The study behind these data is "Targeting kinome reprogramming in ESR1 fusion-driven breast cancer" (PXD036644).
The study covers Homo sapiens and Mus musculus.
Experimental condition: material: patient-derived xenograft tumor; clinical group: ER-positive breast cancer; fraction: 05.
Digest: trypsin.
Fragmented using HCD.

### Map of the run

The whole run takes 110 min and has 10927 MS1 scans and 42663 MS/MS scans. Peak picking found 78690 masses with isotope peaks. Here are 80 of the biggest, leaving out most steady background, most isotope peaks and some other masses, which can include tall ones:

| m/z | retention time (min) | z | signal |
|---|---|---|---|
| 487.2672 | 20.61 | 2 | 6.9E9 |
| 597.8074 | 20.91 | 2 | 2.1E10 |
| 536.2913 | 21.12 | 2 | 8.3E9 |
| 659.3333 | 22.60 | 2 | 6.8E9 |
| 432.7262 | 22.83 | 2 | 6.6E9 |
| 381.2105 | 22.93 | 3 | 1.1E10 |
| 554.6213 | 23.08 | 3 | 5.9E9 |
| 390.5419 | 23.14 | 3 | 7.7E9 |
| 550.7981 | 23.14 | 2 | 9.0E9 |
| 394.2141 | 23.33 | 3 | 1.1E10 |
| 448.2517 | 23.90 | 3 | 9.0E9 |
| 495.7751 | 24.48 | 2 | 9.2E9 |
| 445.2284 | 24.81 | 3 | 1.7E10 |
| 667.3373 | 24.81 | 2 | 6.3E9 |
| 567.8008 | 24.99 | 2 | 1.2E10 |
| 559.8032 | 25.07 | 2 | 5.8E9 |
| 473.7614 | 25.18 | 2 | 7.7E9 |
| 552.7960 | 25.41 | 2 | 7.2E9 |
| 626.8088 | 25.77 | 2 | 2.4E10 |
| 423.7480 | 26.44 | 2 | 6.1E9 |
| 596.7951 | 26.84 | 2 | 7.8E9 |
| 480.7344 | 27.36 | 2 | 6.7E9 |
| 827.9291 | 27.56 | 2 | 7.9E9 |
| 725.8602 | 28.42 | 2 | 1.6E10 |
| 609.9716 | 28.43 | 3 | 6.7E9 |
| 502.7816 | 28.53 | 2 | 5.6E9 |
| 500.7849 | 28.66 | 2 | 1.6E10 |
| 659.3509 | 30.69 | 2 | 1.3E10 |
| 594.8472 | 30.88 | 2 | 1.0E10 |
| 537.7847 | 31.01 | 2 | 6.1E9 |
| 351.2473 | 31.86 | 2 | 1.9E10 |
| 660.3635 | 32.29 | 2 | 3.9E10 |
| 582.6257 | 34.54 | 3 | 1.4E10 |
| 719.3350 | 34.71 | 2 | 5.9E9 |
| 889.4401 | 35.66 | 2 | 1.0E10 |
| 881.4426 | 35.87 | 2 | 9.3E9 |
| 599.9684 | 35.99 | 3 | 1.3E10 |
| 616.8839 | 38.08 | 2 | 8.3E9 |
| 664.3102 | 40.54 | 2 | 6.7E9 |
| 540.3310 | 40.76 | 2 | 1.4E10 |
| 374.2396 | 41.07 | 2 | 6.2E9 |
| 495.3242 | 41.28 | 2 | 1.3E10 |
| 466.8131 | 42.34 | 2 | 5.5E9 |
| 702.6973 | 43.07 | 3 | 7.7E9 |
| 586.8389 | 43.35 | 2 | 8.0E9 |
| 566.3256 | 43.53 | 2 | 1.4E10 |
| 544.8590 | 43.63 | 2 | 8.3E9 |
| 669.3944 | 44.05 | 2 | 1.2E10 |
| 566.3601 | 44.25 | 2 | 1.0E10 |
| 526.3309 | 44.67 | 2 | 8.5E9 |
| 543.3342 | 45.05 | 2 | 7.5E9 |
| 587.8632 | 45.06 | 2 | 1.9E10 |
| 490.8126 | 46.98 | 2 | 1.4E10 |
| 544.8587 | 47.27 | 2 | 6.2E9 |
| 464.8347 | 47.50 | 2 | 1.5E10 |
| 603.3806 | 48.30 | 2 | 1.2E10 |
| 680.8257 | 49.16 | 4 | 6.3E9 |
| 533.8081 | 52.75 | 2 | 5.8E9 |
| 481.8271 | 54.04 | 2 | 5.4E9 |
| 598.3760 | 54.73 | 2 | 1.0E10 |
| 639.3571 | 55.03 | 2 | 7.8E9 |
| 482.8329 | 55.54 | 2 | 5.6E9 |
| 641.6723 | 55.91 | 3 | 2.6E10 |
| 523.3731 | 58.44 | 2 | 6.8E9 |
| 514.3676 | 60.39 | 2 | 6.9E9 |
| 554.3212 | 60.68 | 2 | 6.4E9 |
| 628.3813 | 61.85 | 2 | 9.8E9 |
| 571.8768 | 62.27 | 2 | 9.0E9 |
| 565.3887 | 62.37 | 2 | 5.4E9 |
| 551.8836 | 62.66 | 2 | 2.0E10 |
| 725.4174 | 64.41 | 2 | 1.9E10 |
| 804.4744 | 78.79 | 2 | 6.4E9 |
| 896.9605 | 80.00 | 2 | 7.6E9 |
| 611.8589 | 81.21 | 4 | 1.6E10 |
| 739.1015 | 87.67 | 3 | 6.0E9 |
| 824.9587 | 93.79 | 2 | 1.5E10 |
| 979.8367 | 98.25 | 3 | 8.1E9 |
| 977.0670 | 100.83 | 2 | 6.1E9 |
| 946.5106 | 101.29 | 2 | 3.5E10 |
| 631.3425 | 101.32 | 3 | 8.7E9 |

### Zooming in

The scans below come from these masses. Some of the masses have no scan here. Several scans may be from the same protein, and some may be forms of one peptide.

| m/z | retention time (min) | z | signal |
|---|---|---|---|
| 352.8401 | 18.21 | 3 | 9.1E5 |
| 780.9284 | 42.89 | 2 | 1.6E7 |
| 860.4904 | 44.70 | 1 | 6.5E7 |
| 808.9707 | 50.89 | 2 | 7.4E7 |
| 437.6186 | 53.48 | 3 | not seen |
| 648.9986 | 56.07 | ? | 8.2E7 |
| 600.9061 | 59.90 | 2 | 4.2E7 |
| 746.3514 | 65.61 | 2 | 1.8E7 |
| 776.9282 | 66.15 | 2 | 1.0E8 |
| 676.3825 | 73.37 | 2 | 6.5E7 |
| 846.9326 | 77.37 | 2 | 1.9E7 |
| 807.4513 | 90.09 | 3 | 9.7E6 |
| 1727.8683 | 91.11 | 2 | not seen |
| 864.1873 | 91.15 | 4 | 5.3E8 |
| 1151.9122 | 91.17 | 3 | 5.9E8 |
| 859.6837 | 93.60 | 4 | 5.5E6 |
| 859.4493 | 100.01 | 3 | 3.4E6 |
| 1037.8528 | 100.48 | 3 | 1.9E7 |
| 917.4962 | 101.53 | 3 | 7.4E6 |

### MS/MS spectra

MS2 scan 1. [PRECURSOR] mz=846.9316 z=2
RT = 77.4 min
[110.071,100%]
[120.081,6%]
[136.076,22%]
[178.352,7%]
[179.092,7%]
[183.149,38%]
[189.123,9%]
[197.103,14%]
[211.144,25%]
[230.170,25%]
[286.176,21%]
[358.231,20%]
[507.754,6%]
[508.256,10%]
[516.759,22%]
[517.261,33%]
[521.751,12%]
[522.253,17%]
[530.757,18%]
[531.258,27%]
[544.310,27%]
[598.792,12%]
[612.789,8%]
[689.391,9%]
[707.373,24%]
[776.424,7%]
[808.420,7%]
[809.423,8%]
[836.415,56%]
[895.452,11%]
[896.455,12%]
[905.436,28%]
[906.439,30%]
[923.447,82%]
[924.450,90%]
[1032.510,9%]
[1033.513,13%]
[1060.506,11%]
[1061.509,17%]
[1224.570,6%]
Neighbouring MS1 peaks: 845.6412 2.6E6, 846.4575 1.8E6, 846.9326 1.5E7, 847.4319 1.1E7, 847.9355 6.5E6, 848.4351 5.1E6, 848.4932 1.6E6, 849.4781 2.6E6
Suggested sequence: (+229.16)-QWYESHYALPLG - secure, 99%
Protein: Small ribosomal subunit protein eS8 (RPS8, P62241)
What each peak is:
[110.071,100%] [imm(H)]
[120.081,6%] [?]
[136.076,22%] [imm(Y)]
[178.352,7%] [?]
[179.092,7%] [?]
[183.149,38%] [internal LP-28]
[189.123,9%] [y2]
[197.103,14%] [?]
[211.144,25%] [internal LP]
[230.170,25%] [whole tag]
[286.176,21%] [y3]
[358.231,20%] [b1]
[507.754,6%] [?]
[508.256,10%] [?]
[516.759,22%] [?]
[517.261,33%] [?]
[521.751,12%] [b6-18^2+]
[522.253,17%] [?]
[530.757,18%] [b6^2+]
[531.258,27%] [?]
[544.310,27%] [b2]
[598.792,12%] [?]
[612.789,8%] [?]
[689.391,9%] [?]
[707.373,24%] [b3]
[776.424,7%] [?]
[808.420,7%] [a4]
[809.423,8%] [b11^2+]
[836.415,56%] [b4]
[895.452,11%] [a5]
[896.455,12%] [a5 isotope]
[905.436,28%] [b5-18]
[906.439,30%] [b5-18 isotope]
[923.447,82%] [b5]
[924.450,90%] [b5 isotope]
[1032.510,9%] [a6]
[1033.513,13%] [?]
[1060.506,11%] [b6]
[1061.509,17%] [?]
[1224.570,6%] [?]

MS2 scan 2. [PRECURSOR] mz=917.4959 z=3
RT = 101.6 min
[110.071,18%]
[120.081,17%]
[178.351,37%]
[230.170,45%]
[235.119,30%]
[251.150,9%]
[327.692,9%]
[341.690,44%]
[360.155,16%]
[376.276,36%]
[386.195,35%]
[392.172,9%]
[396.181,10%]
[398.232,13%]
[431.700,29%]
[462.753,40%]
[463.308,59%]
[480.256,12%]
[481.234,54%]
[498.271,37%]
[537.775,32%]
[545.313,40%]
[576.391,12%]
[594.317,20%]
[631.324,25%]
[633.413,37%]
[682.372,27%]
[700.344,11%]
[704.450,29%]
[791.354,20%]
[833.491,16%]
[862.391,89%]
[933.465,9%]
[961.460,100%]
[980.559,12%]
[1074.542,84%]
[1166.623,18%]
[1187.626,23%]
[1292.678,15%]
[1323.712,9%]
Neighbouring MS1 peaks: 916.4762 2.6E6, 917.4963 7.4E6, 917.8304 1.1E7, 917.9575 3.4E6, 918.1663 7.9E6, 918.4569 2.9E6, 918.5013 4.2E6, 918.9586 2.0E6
Suggested sequence: (+229.16)-SQADC(+57.02)AVLIVAAGVGEFEAGISK(+229.16) - secure, 99%
Protein: Elongation factor 1-alpha 1 (EEF1A1, P68104) (or a close relative)
What each peak is:
[110.071,18%] [?]
[120.081,17%] [imm(F)]
[178.351,37%] [?]
[230.170,45%] [whole tag]
[235.119,30%] [?]
[251.150,9%] [?]
[327.692,9%] [?]
[341.690,44%] [?]
[360.155,16%] [?]
[376.276,36%] [y1]
[386.195,35%] [?]
[392.172,9%] [?]
[396.181,10%] [?]
[398.232,13%] [?]
[431.700,29%] [?]
[462.753,40%] [?]
[463.308,59%] [y2]
[480.256,12%] [?]
[481.234,54%] [?]
[498.271,37%] [?]
[537.775,32%] [?]
[545.313,40%] [?]
[576.391,12%] [y3]
[594.317,20%] [?]
[631.324,25%] [b4]
[633.413,37%] [y4]
[682.372,27%] [?]
[700.344,11%] [?]
[704.450,29%] [y5]
[791.354,20%] [b5]
[833.491,16%] [y6]
[862.391,89%] [b6]
[933.465,9%] [a7]
[961.460,100%] [b7]
[980.559,12%] [y7]
[1074.542,84%] [b8]
[1166.623,18%] [y9]
[1187.626,23%] [b9]
[1292.678,15%] [?]
[1323.712,9%] [?]

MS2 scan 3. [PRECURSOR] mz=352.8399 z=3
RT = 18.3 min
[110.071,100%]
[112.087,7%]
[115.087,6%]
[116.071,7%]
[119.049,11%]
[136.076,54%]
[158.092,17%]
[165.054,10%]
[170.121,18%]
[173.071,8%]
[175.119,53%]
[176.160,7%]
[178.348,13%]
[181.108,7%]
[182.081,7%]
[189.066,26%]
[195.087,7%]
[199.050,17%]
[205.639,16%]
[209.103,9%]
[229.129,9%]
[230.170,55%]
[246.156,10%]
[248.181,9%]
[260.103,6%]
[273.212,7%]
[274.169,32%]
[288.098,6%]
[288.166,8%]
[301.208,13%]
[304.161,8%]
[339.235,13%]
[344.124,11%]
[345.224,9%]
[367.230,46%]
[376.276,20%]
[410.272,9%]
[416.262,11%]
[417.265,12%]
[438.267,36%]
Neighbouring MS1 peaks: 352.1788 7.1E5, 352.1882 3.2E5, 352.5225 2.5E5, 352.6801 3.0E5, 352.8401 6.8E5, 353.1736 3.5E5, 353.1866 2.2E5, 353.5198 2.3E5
Suggested sequence: unknown

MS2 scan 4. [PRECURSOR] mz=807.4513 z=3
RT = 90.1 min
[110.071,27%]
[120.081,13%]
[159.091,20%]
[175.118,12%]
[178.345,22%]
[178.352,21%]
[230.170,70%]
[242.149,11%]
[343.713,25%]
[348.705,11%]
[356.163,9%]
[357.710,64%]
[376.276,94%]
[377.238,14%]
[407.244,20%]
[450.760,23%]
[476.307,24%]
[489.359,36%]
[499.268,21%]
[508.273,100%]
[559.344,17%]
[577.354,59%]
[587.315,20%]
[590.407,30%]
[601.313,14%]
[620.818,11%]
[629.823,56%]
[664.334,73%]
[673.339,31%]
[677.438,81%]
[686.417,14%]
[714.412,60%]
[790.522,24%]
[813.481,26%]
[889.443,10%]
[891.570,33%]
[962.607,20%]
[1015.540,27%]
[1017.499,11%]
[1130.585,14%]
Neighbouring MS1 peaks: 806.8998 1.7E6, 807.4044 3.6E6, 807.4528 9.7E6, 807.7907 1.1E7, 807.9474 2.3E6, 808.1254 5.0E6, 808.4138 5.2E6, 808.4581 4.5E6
Suggested sequence: (+229.16)-FVTHVSDWGSLATISTIK(+229.16) - probable, 90%
Protein: Protein CREG1 (Creg1, O88668, Mus musculus)
What each peak is:
[110.071,27%] [imm(H)]
[120.081,13%] [imm(F)]
[159.091,20%] [imm(W)]
[175.118,12%] [?]
[178.345,22%] [?]
[178.352,21%] [?]
[230.170,70%] [whole tag]
[242.149,11%] [?]
[343.713,25%] [?]
[348.705,11%] [b4-18^2+]
[356.163,9%] [?]
[357.710,64%] [b4^2+]
[376.276,94%] [y1]
[377.238,14%] [b1]
[407.244,20%] [b5^2+]
[450.760,23%] [b6^2+]
[476.307,24%] [b2]
[489.359,36%] [y2]
[499.268,21%] [b7-18^2+]
[508.273,100%] [b7^2+]
[559.344,17%] [b3-18]
[577.354,59%] [b3]
[587.315,20%] [?]
[590.407,30%] [y3]
[601.313,14%] [b8^2+]
[620.818,11%] [b9-18^2+]
[629.823,56%] [b9^2+]
[664.334,73%] [b10-18^2+]
[673.339,31%] [b10^2+]
[677.438,81%] [y4]
[686.417,14%] [a4]
[714.412,60%] [b4]
[790.522,24%] [y5]
[813.481,26%] [b5]
[889.443,10%] [?]
[891.570,33%] [y6]
[962.607,20%] [y7]
[1015.540,27%] [b7]
[1017.499,11%] [?]
[1130.585,14%] [?]

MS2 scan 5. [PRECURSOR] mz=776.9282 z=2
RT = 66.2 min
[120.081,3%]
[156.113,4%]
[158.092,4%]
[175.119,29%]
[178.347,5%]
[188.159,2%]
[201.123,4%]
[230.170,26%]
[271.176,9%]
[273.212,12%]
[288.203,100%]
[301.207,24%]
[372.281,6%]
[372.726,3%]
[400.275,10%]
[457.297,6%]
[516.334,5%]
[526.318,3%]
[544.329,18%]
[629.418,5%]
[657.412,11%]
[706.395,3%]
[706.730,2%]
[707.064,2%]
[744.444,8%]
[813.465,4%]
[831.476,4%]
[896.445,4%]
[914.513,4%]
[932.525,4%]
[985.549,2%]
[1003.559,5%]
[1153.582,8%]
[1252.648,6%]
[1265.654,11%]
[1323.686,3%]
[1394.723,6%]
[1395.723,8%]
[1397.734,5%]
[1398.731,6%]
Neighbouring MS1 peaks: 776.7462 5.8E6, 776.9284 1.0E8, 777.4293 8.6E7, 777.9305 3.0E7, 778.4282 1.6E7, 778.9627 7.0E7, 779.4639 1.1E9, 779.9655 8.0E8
Suggested sequence: (+229.16)-AVGSISSTAFDIR - secure, 99%
Protein: Clustered mitochondria protein homolog (CLUH, O75153)
What each peak is:
[120.081,3%] [imm(F)]
[156.113,4%] [?]
[158.092,4%] [y1-17]
[175.119,29%] [y1]
[178.347,5%] [?]
[188.159,2%] [?]
[201.123,4%] [internal SI]
[230.170,26%] [whole tag]
[271.176,9%] [y2-17]
[273.212,12%] [a1]
[288.203,100%] [y2]
[301.207,24%] [b1]
[372.281,6%] [a2]
[372.726,3%] [?]
[400.275,10%] [b2]
[457.297,6%] [b3]
[516.334,5%] [a4]
[526.318,3%] [b4-18]
[544.329,18%] [b4]
[629.418,5%] [a5]
[657.412,11%] [b5]
[706.395,3%] [?]
[706.730,2%] [?]
[707.064,2%] [?]
[744.444,8%] [b6]
[813.465,4%] [b7-18]
[831.476,4%] [b7]
[896.445,4%] [y8]
[914.513,4%] [b8-18]
[932.525,4%] [b8]
[985.549,2%] [b9-18]
[1003.559,5%] [b9]
[1153.582,8%] [y11]
[1252.648,6%] [y12]
[1265.654,11%] [b11]
[1323.686,3%] [?]
[1394.723,6%] [?]
[1395.723,8%] [?]
[1397.734,5%] [?]
[1398.731,6%] [?]

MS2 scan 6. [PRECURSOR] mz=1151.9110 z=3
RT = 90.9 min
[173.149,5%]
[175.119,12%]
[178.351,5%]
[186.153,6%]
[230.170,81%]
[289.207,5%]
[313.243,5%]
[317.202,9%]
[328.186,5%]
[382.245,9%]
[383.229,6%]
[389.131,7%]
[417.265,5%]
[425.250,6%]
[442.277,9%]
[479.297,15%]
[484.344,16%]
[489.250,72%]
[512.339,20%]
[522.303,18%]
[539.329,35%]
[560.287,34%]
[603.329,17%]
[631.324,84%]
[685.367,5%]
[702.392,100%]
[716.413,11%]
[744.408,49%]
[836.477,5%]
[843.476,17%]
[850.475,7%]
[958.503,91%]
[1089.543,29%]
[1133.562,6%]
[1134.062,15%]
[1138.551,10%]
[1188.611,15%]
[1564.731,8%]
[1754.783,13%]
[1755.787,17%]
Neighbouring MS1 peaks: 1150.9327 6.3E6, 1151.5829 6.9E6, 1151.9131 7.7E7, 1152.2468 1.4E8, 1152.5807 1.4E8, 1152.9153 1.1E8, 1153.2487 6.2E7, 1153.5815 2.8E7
Suggested sequence: (+229.16)-SGDAAIVDMVPGK(+229.16)PMC(+57.02)VESFSDYPPLGR - secure, 99%
Protein: Elongation factor 1-alpha 1 (EEF1A1, P68104) (or a close relative)
What each peak is:
[173.149,5%] [?]
[175.119,12%] [y1]
[178.351,5%] [?]
[186.153,6%] [?]
[230.170,81%] [whole tag]
[289.207,5%] [a1]
[313.243,5%] [?]
[317.202,9%] [b1]
[328.186,5%] [internal IVD]
[382.245,9%] [?]
[383.229,6%] [?]
[389.131,7%] [internal PMC(+57.02)]
[417.265,5%] [?]
[425.250,6%] [y4-17]
[442.277,9%] [y4]
[479.297,15%] [?]
[484.344,16%] [?]
[489.250,72%] [b3]
[512.339,20%] [internal PGK(+229.16)]
[522.303,18%] [y5-17]
[539.329,35%] [y5]
[560.287,34%] [b4]
[603.329,17%] [a5]
[631.324,84%] [b5]
[685.367,5%] [y6-17]
[702.392,100%] [y6]
[716.413,11%] [a6]
[744.408,49%] [b6]
[836.477,5%] [?]
[843.476,17%] [b7]
[850.475,7%] [b13^2+]
[958.503,91%] [b8]
[1089.543,29%] [b9]
[1133.562,6%] [y18^2+]
[1134.062,15%] [y18^2+ isotope]
[1138.551,10%] [y10]
[1188.611,15%] [b10]
[1564.731,8%] [?]
[1754.783,13%] [y15]
[1755.787,17%] [y15 isotope]

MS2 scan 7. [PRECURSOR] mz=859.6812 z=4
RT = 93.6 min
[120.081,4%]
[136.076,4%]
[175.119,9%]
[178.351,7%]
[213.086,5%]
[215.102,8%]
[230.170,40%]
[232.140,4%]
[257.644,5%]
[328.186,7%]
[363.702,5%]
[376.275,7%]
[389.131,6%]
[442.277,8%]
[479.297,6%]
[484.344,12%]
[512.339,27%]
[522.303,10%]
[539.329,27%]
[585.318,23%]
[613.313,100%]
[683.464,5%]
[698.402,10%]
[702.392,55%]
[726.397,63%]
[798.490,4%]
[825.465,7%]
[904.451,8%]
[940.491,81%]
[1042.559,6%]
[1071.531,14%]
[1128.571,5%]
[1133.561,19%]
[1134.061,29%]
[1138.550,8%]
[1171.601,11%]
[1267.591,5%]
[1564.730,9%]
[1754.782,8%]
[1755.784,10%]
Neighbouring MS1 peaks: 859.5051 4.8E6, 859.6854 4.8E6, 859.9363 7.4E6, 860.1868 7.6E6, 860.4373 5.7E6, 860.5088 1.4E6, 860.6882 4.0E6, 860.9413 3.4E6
Relative to scan 6, the neutral mass is about 18.02 Da lighter. Recurring here: that scan's y1, y4, y5, y6, y10, y15 and y18^2+. Moved by the same mass: scan 6's b5 to 613.313, b6 to 726.397, b7 to 825.465, b8 to 940.491, b9 to 1071.531.
Suggested sequence: (+229.16)-SGD(-18.01)AAIVDMVPGK(+229.16)PMC(+57.02)VESFSDYPPLGR - favoured, 70%; (+229.16)-S(-18.01)GDAAIVDMVPGK(+229.16)PMC(+57.02)VESFSDYPPLGR - outside chance, 15%; other - outside chance, 15%
These differ only in where the modification sits.
Protein: Elongation factor 1-alpha 1 (EEF1A1, P68104) (or a close relative)
What each peak is, assuming the first:
[120.081,4%] [imm(F)]
[136.076,4%] [imm(Y)]
[175.119,9%] [y1]
[178.351,7%] [?]
[213.086,5%] [?]
[215.102,8%] [internal VD]
[230.170,40%] [whole tag]
[232.140,4%] [y2]
[257.644,5%] [?]
[328.186,7%] [internal IVD]
[363.702,5%] [?]
[376.275,7%] [?]
[389.131,6%] [internal PMC(+57.02)]
[442.277,8%] [y4]
[479.297,6%] [?]
[484.344,12%] [?]
[512.339,27%] [internal PGK(+229.16)]
[522.303,10%] [y5-17]
[539.329,27%] [y5]
[585.318,23%] [a5]
[613.313,100%] [b5]
[683.464,5%] [?]
[698.402,10%] [a6]
[702.392,55%] [y6]
[726.397,63%] [b6]
[798.490,4%] [?]
[825.465,7%] [b7]
[904.451,8%] [y8]
[940.491,81%] [b8]
[1042.559,6%] [?]
[1071.531,14%] [b9]
[1128.571,5%] [?]
[1133.561,19%] [y18^2+]
[1134.061,29%] [y18^2+ isotope]
[1138.550,8%] [y10]
[1171.601,11%] [?]
[1267.591,5%] [y11]
[1564.730,9%] [?]
[1754.782,8%] [y15]
[1755.784,10%] [y15 isotope]

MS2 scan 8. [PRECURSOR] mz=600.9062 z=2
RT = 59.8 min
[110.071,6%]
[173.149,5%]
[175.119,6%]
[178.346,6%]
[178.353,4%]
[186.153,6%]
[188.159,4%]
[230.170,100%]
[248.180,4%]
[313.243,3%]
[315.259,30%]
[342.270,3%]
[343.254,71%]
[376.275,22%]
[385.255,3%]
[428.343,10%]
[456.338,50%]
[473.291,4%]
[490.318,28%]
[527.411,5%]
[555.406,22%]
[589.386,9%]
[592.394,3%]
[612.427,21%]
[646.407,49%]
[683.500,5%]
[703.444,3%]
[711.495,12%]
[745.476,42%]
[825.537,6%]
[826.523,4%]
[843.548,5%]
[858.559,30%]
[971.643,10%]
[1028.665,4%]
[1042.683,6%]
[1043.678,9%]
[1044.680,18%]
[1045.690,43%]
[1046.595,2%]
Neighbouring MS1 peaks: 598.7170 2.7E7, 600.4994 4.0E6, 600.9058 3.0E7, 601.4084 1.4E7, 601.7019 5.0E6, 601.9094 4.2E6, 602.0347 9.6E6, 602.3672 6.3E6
Suggested sequence: (+229.16)-LIVGVNK(+229.16) - secure, 98%
Protein: Elongation factor 1-alpha 1 (EEF1A1, P68104) (or a close relative)
What each peak is:
[110.071,6%] [?]
[173.149,5%] [?]
[175.119,6%] [?]
[178.346,6%] [?]
[178.353,4%] [?]
[186.153,6%] [?]
[188.159,4%] [?]
[230.170,100%] [whole tag]
[248.180,4%] [?]
[313.243,3%] [?]
[315.259,30%] [a1]
[342.270,3%] [?]
[343.254,71%] [b1]
[376.275,22%] [y1]
[385.255,3%] [?]
[428.343,10%] [a2]
[456.338,50%] [b2]
[473.291,4%] [y2-17]
[490.318,28%] [y2]
[527.411,5%] [a3]
[555.406,22%] [b3]
[589.386,9%] [y3]
[592.394,3%] [precursor-17^2+]
[612.427,21%] [b4]
[646.407,49%] [y4]
[683.500,5%] [a5]
[703.444,3%] [?]
[711.495,12%] [b5]
[745.476,42%] [y5]
[825.537,6%] [b6]
[826.523,4%] [?]
[843.548,5%] [?]
[858.559,30%] [y6]
[971.643,10%] [?]
[1028.665,4%] [?]
[1042.683,6%] [?]
[1043.678,9%] [?]
[1044.680,18%] [?]
[1045.690,43%] [?]
[1046.595,2%] [?]

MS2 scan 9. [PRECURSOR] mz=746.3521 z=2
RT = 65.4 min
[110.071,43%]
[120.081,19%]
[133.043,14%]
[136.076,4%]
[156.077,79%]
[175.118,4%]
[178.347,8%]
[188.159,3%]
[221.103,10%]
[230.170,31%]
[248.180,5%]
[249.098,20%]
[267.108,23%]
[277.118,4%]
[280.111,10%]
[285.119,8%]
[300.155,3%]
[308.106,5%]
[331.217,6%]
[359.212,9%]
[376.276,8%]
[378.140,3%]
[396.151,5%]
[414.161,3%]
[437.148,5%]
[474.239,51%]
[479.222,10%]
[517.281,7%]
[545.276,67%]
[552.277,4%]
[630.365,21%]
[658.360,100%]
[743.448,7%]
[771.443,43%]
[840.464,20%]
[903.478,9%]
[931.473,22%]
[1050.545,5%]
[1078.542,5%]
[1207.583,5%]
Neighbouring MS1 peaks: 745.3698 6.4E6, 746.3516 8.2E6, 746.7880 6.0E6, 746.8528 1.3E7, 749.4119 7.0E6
Suggested sequence: (+229.16)-EDALIC(+57.02)FEEH - secure, 99%
Protein: Pre-mRNA-processing factor 40 homolog A (PRPF40A, O75400) (or a close relative)
What each peak is:
[110.071,43%] [imm(H)]
[120.081,19%] [imm(F)]
[133.043,14%] [imm(C(cam))]
[136.076,4%] [?]
[156.077,79%] [y1]
[175.118,4%] [?]
[178.347,8%] [?]
[188.159,3%] [?]
[221.103,10%] [?]
[230.170,31%] [whole tag]
[248.180,5%] [?]
[249.098,20%] [?]
[267.108,23%] [y2-18]
[277.118,4%] [internal FE]
[280.111,10%] [internal C(+57.02)F-28]
[285.119,8%] [y2]
[300.155,3%] [internal DAL]
[308.106,5%] [internal C(+57.02)F]
[331.217,6%] [a1]
[359.212,9%] [b1]
[376.276,8%] [?]
[378.140,3%] [?]
[396.151,5%] [y3-18]
[414.161,3%] [y3]
[437.148,5%] [internal C(+57.02)FE]
[474.239,51%] [b2]
[479.222,10%] [?]
[517.281,7%] [a3]
[545.276,67%] [b3]
[552.277,4%] [?]
[630.365,21%] [a4]
[658.360,100%] [b4]
[743.448,7%] [a5]
[771.443,43%] [b5]
[840.464,20%] [?]
[903.478,9%] [a6]
[931.473,22%] [b6]
[1050.545,5%] [a7]
[1078.542,5%] [b7]
[1207.583,5%] [b8]

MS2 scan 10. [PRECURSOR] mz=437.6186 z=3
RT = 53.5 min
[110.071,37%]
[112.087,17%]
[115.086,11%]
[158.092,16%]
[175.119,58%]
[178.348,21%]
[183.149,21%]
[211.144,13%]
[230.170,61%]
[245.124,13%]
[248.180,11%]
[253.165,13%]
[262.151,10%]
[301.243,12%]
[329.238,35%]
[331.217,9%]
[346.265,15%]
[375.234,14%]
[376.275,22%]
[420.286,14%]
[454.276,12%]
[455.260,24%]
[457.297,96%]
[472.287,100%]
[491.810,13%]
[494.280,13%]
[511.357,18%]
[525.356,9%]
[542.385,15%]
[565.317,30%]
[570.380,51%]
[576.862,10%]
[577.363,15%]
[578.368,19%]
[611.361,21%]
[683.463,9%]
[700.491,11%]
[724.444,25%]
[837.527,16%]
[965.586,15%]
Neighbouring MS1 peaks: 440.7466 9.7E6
Suggested sequence: (+229.16)-VQLLRPLSR - secure, 99%
Protein: Chondroitin sulfate synthase 2 (CHPF, Q8IZ52)
What each peak is:
[110.071,37%] [?]
[112.087,17%] [imm(R-17)]
[115.086,11%] [?]
[158.092,16%] [y1-17]
[175.119,58%] [y1]
[178.348,21%] [?]
[183.149,21%] [internal PL-28]
[211.144,13%] [internal PL]
[230.170,61%] [whole tag]
[245.124,13%] [y2-17]
[248.180,11%] [?]
[253.165,13%] [?]
[262.151,10%] [y2]
[301.243,12%] [a1]
[329.238,35%] [b1]
[331.217,9%] [?]
[346.265,15%] [?]
[375.234,14%] [y3]
[376.275,22%] [?]
[420.286,14%] [b5^2+]
[454.276,12%] [y4-18]
[455.260,24%] [y4-17]
[457.297,96%] [b2]
[472.287,100%] [y4]
[491.810,13%] [y8^2+]
[494.280,13%] [?]
[511.357,18%] [?]
[525.356,9%] [b7^2+]
[542.385,15%] [a3]
[565.317,30%] [?]
[570.380,51%] [b3]
[576.862,10%] [?]
[577.363,15%] [?]
[578.368,19%] [?]
[611.361,21%] [y5-17]
[683.463,9%] [b4]
[700.491,11%] [?]
[724.444,25%] [y6-17]
[837.527,16%] [y7-17]
[965.586,15%] [y8-17]

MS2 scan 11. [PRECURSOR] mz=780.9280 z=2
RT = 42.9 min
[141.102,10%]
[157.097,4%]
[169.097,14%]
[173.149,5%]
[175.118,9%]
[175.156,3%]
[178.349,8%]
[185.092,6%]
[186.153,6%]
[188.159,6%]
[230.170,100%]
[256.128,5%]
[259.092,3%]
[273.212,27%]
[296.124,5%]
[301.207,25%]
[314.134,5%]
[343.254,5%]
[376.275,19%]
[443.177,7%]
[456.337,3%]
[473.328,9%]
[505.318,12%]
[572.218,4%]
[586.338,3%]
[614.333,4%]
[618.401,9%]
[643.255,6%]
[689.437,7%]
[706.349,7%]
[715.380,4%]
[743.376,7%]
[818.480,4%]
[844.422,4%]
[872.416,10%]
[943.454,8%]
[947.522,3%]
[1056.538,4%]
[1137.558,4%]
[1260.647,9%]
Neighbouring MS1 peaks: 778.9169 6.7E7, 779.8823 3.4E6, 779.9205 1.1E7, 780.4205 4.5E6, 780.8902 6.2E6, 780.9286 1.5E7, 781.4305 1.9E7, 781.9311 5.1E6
Suggested sequence: (+229.16)-APSEEEALEK(+229.16) - secure, 99%
Protein: Probable ATP-dependent RNA helicase DHX34 (DHX34, Q14147)
What each peak is:
[141.102,10%] [?]
[157.097,4%] [?]
[169.097,14%] [?]
[173.149,5%] [?]
[175.118,9%] [?]
[175.156,3%] [?]
[178.349,8%] [?]
[185.092,6%] [?]
[186.153,6%] [?]
[188.159,6%] [?]
[230.170,100%] [whole tag]
[256.128,5%] [?]
[259.092,3%] [?]
[273.212,27%] [a1]
[296.124,5%] [internal PSE-18]
[301.207,25%] [b1]
[314.134,5%] [internal PSE]
[343.254,5%] [?]
[376.275,19%] [y1]
[443.177,7%] [internal PSEE]
[456.337,3%] [?]
[473.328,9%] [?]
[505.318,12%] [y2]
[572.218,4%] [internal PSEEE]
[586.338,3%] [a4]
[614.333,4%] [b4]
[618.401,9%] [y3]
[643.255,6%] [internal PSEEEA]
[689.437,7%] [y4]
[706.349,7%] [?]
[715.380,4%] [a5]
[743.376,7%] [b5]
[818.480,4%] [y5]
[844.422,4%] [a6]
[872.416,10%] [b6]
[943.454,8%] [b7]
[947.522,3%] [y6]
[1056.538,4%] [b8]
[1137.558,4%] [?]
[1260.647,9%] [y9]

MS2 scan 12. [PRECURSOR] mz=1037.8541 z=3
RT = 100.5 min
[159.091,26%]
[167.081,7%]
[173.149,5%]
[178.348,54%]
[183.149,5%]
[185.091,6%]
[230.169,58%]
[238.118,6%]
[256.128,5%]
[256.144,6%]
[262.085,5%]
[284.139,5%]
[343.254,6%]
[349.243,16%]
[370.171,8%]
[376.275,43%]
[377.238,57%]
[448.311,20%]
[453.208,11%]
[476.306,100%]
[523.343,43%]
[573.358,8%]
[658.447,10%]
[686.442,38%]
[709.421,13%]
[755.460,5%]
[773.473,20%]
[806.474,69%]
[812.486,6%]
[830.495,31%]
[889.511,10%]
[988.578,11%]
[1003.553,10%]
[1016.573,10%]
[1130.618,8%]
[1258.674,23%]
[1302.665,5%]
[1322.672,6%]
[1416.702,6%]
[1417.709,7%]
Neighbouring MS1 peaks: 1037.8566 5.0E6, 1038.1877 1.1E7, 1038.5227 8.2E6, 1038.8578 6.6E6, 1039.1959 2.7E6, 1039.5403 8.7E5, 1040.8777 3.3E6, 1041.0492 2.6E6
Suggested sequence: (+229.16)-FVPISGWNGDNMLEPSANM(+15.99)PWFK(+229.16) - favoured, 75%; (+229.16)-FVPISGWNGDNMLEP(+15.99)SANMPWFK(+229.16) - outside chance, 15%; (+229.16)-FVPISGWNGDNM(+15.99)LEPSANMPWFK(+229.16) - outside chance, 10%
These differ only in where the modification sits.
Protein: Elongation factor 1-alpha 1 (EEF1A1, P68104) (or a close relative)
What each peak is, assuming the first:
[159.091,26%] [imm(W)]
[167.081,7%] [internal PS-18]
[173.149,5%] [?]
[178.348,54%] [?]
[183.149,5%] [?]
[185.091,6%] [internal PS]
[230.169,58%] [whole tag]
[238.118,6%] [internal PSA-18]
[256.128,5%] [internal PSA]
[256.144,6%] [internal PW-28]
[262.085,5%] [internal NM(+15.99)]
[284.139,5%] [internal PW]
[343.254,6%] [?]
[349.243,16%] [a1]
[370.171,8%] [internal PSAN]
[376.275,43%] [y1]
[377.238,57%] [b1]
[448.311,20%] [a2]
[453.208,11%] [?]
[476.306,100%] [b2]
[523.343,43%] [y2]
[573.358,8%] [b3]
[658.447,10%] [a4]
[686.442,38%] [b4]
[709.421,13%] [y3]
[755.460,5%] [b5-18]
[773.473,20%] [b5]
[806.474,69%] [y4]
[812.486,6%] [b6-18]
[830.495,31%] [b6]
[889.511,10%] [y5-64]
[988.578,11%] [a7]
[1003.553,10%] [y6-64]
[1016.573,10%] [b7]
[1130.618,8%] [b8]
[1258.674,23%] [y9-64]
[1302.665,5%] [b10]
[1322.672,6%] [y9]
[1416.702,6%] [b11]
[1417.709,7%] [b11 isotope]

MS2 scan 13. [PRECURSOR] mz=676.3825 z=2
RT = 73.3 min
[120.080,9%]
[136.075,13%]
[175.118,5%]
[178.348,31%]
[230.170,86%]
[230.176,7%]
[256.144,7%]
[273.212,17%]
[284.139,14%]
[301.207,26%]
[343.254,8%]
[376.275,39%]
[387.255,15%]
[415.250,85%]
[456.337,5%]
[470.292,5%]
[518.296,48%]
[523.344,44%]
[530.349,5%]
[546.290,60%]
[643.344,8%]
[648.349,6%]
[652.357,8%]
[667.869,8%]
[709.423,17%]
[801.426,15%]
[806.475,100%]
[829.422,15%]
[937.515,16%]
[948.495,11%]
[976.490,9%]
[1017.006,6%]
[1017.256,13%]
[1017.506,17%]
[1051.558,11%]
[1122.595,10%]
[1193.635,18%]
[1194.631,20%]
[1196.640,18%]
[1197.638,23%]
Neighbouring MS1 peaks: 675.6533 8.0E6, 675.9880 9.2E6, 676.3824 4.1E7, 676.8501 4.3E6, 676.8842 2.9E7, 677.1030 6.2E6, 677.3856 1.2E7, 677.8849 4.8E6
Suggested sequence: (+229.16)-ANMPWFK(+229.16) - secure, 99%
Protein: Elongation factor 1-alpha 1 (EEF1A1, P68104) (or a close relative)
What each peak is:
[120.080,9%] [imm(F)]
[136.075,13%] [?]
[175.118,5%] [?]
[178.348,31%] [?]
[230.170,86%] [whole tag]
[230.176,7%] [?]
[256.144,7%] [internal PW-28]
[273.212,17%] [a1]
[284.139,14%] [internal PW]
[301.207,26%] [b1]
[343.254,8%] [?]
[376.275,39%] [y1]
[387.255,15%] [a2]
[415.250,85%] [b2]
[456.337,5%] [?]
[470.292,5%] [?]
[518.296,48%] [a3]
[523.344,44%] [y2]
[530.349,5%] [?]
[546.290,60%] [b3]
[643.344,8%] [b4]
[648.349,6%] [?]
[652.357,8%] [?]
[667.869,8%] [precursor-17^2+]
[709.423,17%] [y3]
[801.426,15%] [a5]
[806.475,100%] [y4]
[829.422,15%] [b5]
[937.515,16%] [y5]
[948.495,11%] [a6]
[976.490,9%] [b6]
[1017.006,6%] [?]
[1017.256,13%] [?]
[1017.506,17%] [?]
[1051.558,11%] [y6]
[1122.595,10%] [?]
[1193.635,18%] [?]
[1194.631,20%] [?]
[1196.640,18%] [?]
[1197.638,23%] [?]

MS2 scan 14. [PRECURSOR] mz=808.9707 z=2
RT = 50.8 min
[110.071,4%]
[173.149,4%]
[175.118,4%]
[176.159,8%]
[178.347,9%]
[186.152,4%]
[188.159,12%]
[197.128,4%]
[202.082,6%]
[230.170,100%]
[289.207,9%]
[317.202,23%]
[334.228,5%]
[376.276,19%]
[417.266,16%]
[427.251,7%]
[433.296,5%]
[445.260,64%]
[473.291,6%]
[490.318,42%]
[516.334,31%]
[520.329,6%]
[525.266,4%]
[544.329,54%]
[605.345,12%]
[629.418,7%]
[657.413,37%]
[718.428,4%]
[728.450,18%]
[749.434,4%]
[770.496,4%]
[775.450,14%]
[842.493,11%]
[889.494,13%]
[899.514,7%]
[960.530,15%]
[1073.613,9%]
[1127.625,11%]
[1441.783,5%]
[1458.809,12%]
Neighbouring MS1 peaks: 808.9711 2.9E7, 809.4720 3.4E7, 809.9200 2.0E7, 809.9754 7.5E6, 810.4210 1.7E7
Suggested sequence: no confident match

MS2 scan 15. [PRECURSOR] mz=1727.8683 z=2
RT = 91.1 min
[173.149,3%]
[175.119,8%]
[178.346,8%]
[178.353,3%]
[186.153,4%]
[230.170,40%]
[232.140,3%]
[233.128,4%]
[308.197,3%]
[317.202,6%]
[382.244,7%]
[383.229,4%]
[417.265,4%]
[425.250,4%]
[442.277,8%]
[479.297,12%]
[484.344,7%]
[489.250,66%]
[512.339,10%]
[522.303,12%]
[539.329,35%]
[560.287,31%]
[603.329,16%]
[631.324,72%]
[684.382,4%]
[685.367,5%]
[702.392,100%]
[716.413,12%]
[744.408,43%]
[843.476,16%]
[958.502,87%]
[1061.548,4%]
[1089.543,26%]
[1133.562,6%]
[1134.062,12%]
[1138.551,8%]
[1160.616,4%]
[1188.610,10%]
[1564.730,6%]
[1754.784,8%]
Suggested sequence: (+229.16)-SGDAAIVDMVPGK(+229.16)PMC(+57.02)VESFSDYPPLGR isolated at M+1 - secure, 99%
Protein: Elongation factor 1-alpha 1 (EEF1A1, P68104) (or a close relative)
What each peak is:
[173.149,3%] [?]
[175.119,8%] [y1]
[178.346,8%] [?]
[178.353,3%] [?]
[186.153,4%] [?]
[230.170,40%] [whole tag]
[232.140,3%] [y2]
[233.128,4%] [?]
[308.197,3%] [internal PPL]
[317.202,6%] [b1]
[382.244,7%] [?]
[383.229,4%] [?]
[417.265,4%] [?]
[425.250,4%] [y4-17]
[442.277,8%] [y4]
[479.297,12%] [?]
[484.344,7%] [?]
[489.250,66%] [b3]
[512.339,10%] [internal PGK(+229.16)]
[522.303,12%] [y5-17]
[539.329,35%] [y5]
[560.287,31%] [b4]
[603.329,16%] [a5]
[631.324,72%] [b5]
[684.382,4%] [?]
[685.367,5%] [y6-17]
[702.392,100%] [y6]
[716.413,12%] [a6]
[744.408,43%] [b6]
[843.476,16%] [b7]
[958.502,87%] [b8]
[1061.548,4%] [a9]
[1089.543,26%] [b9]
[1133.562,6%] [y18^2+]
[1134.062,12%] [y18^2+ isotope]
[1138.551,8%] [y10]
[1160.616,4%] [a10]
[1188.610,10%] [b10]
[1564.730,6%] [?]
[1754.784,8%] [y15]

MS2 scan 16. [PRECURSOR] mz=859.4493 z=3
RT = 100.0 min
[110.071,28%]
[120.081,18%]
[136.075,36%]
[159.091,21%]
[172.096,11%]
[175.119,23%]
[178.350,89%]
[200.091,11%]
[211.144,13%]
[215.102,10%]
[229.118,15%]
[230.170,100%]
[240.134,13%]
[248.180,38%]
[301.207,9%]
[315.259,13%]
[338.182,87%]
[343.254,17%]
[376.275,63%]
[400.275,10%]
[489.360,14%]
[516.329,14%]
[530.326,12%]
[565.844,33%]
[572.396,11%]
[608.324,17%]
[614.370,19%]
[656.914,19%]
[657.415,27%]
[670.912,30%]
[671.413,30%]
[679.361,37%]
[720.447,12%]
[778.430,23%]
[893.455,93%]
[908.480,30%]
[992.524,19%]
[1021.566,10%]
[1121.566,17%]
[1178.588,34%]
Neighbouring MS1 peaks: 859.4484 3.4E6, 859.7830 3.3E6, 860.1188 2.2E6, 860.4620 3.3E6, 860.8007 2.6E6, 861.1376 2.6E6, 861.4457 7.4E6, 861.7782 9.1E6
Suggested sequence: (+229.16)-TYNAVDVEGLYTLGTVVVDYR - secure, 99%
Protein: Clustered mitochondria protein homolog (CLUH, O75153)
What each peak is:
[110.071,28%] [?]
[120.081,18%] [?]
[136.075,36%] [imm(Y)]
[159.091,21%] [?]
[172.096,11%] [?]
[175.119,23%] [y1]
[178.350,89%] [?]
[200.091,11%] [?]
[211.144,13%] [?]
[215.102,10%] [?]
[229.118,15%] [?]
[230.170,100%] [whole tag]
[240.134,13%] [?]
[248.180,38%] [?]
[301.207,9%] [?]
[315.259,13%] [?]
[338.182,87%] [y2]
[343.254,17%] [?]
[376.275,63%] [?]
[400.275,10%] [?]
[489.360,14%] [?]
[516.329,14%] [?]
[530.326,12%] [?]
[565.844,33%] [?]
[572.396,11%] [?]
[608.324,17%] [b3]
[614.370,19%] [?]
[656.914,19%] [?]
[657.415,27%] [?]
[670.912,30%] [?]
[671.413,30%] [?]
[679.361,37%] [b4]
[720.447,12%] [?]
[778.430,23%] [b5]
[893.455,93%] [b6]
[908.480,30%] [y8]
[992.524,19%] [b7]
[1021.566,10%] [y9]
[1121.566,17%] [b8]
[1178.588,34%] [b9]

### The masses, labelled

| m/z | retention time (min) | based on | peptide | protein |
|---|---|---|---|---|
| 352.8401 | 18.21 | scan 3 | unknown | - |
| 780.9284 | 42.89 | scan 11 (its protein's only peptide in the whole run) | (+229.16)-APSEEEALEK(+229.16) | DHX34 (rests on one peptide) |
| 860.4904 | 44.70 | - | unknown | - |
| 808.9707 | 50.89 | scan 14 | unknown | - |
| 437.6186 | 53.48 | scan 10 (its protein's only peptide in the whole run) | (+229.16)-VQLLRPLSR | CHPF (rests on one peptide) |
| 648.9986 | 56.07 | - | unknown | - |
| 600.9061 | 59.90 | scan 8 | (+229.16)-LIVGVNK(+229.16) | EEF1A1 (or a close relative) |
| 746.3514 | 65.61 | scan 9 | (+229.16)-EDALIC(+57.02)FEEH | PRPF40A (or a close relative) |
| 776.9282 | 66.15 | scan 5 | (+229.16)-AVGSISSTAFDIR | CLUH |
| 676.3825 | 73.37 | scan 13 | (+229.16)-ANMPWFK(+229.16) | EEF1A1 (or a close relative) |
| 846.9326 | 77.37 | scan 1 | (+229.16)-QWYESHYALPLG | RPS8 |
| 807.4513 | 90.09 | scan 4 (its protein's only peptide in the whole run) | (+229.16)-FVTHVSDWGSLATISTIK(+229.16) | Creg1 (rests on one peptide) |
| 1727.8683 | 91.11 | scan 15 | (+229.16)-SGDAAIVDMVPGK(+229.16)PMC(+57.02)VESFSDYPPLGR isolated at M+1 | EEF1A1 (or a close relative) |
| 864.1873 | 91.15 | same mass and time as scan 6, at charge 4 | (+229.16)-SGDAAIVDMVPGK(+229.16)PMC(+57.02)VESFSDYPPLGR | EEF1A1 (or a close relative) |
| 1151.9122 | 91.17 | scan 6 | (+229.16)-SGDAAIVDMVPGK(+229.16)PMC(+57.02)VESFSDYPPLGR | EEF1A1 (or a close relative) |
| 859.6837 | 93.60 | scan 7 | (+229.16)-SGD(-18.01)AAIVDMVPGK(+229.16)PMC(+57.02)VESFSDYPPLGR (site uncertain) | EEF1A1 (or a close relative) |
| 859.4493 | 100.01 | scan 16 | (+229.16)-TYNAVDVEGLYTLGTVVVDYR | CLUH |
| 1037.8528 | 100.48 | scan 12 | (+229.16)-FVPISGWNGDNMLEPSANM(+15.99)PWFK(+229.16) (site uncertain) | EEF1A1 (or a close relative) |
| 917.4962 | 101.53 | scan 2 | (+229.16)-SQADC(+57.02)AVLIVAAGVGEFEAGISK(+229.16) | EEF1A1 (or a close relative) |

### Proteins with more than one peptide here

- Scans 2, 6, 7, 8, 12, 13 and 15: 5 peptides of Elongation factor 1-alpha 1 (EEF1A1, P68104). These scans cover residues 107-129, 148-154, 190-212 and 396-423 of its 462 residues. Each could also come from a close relative.
- Scans 5 and 16: 2 peptides of Clustered mitochondria protein homolog (CLUH, O75153). These scans cover residues 458-478 and 704-716 of its 1309 residues.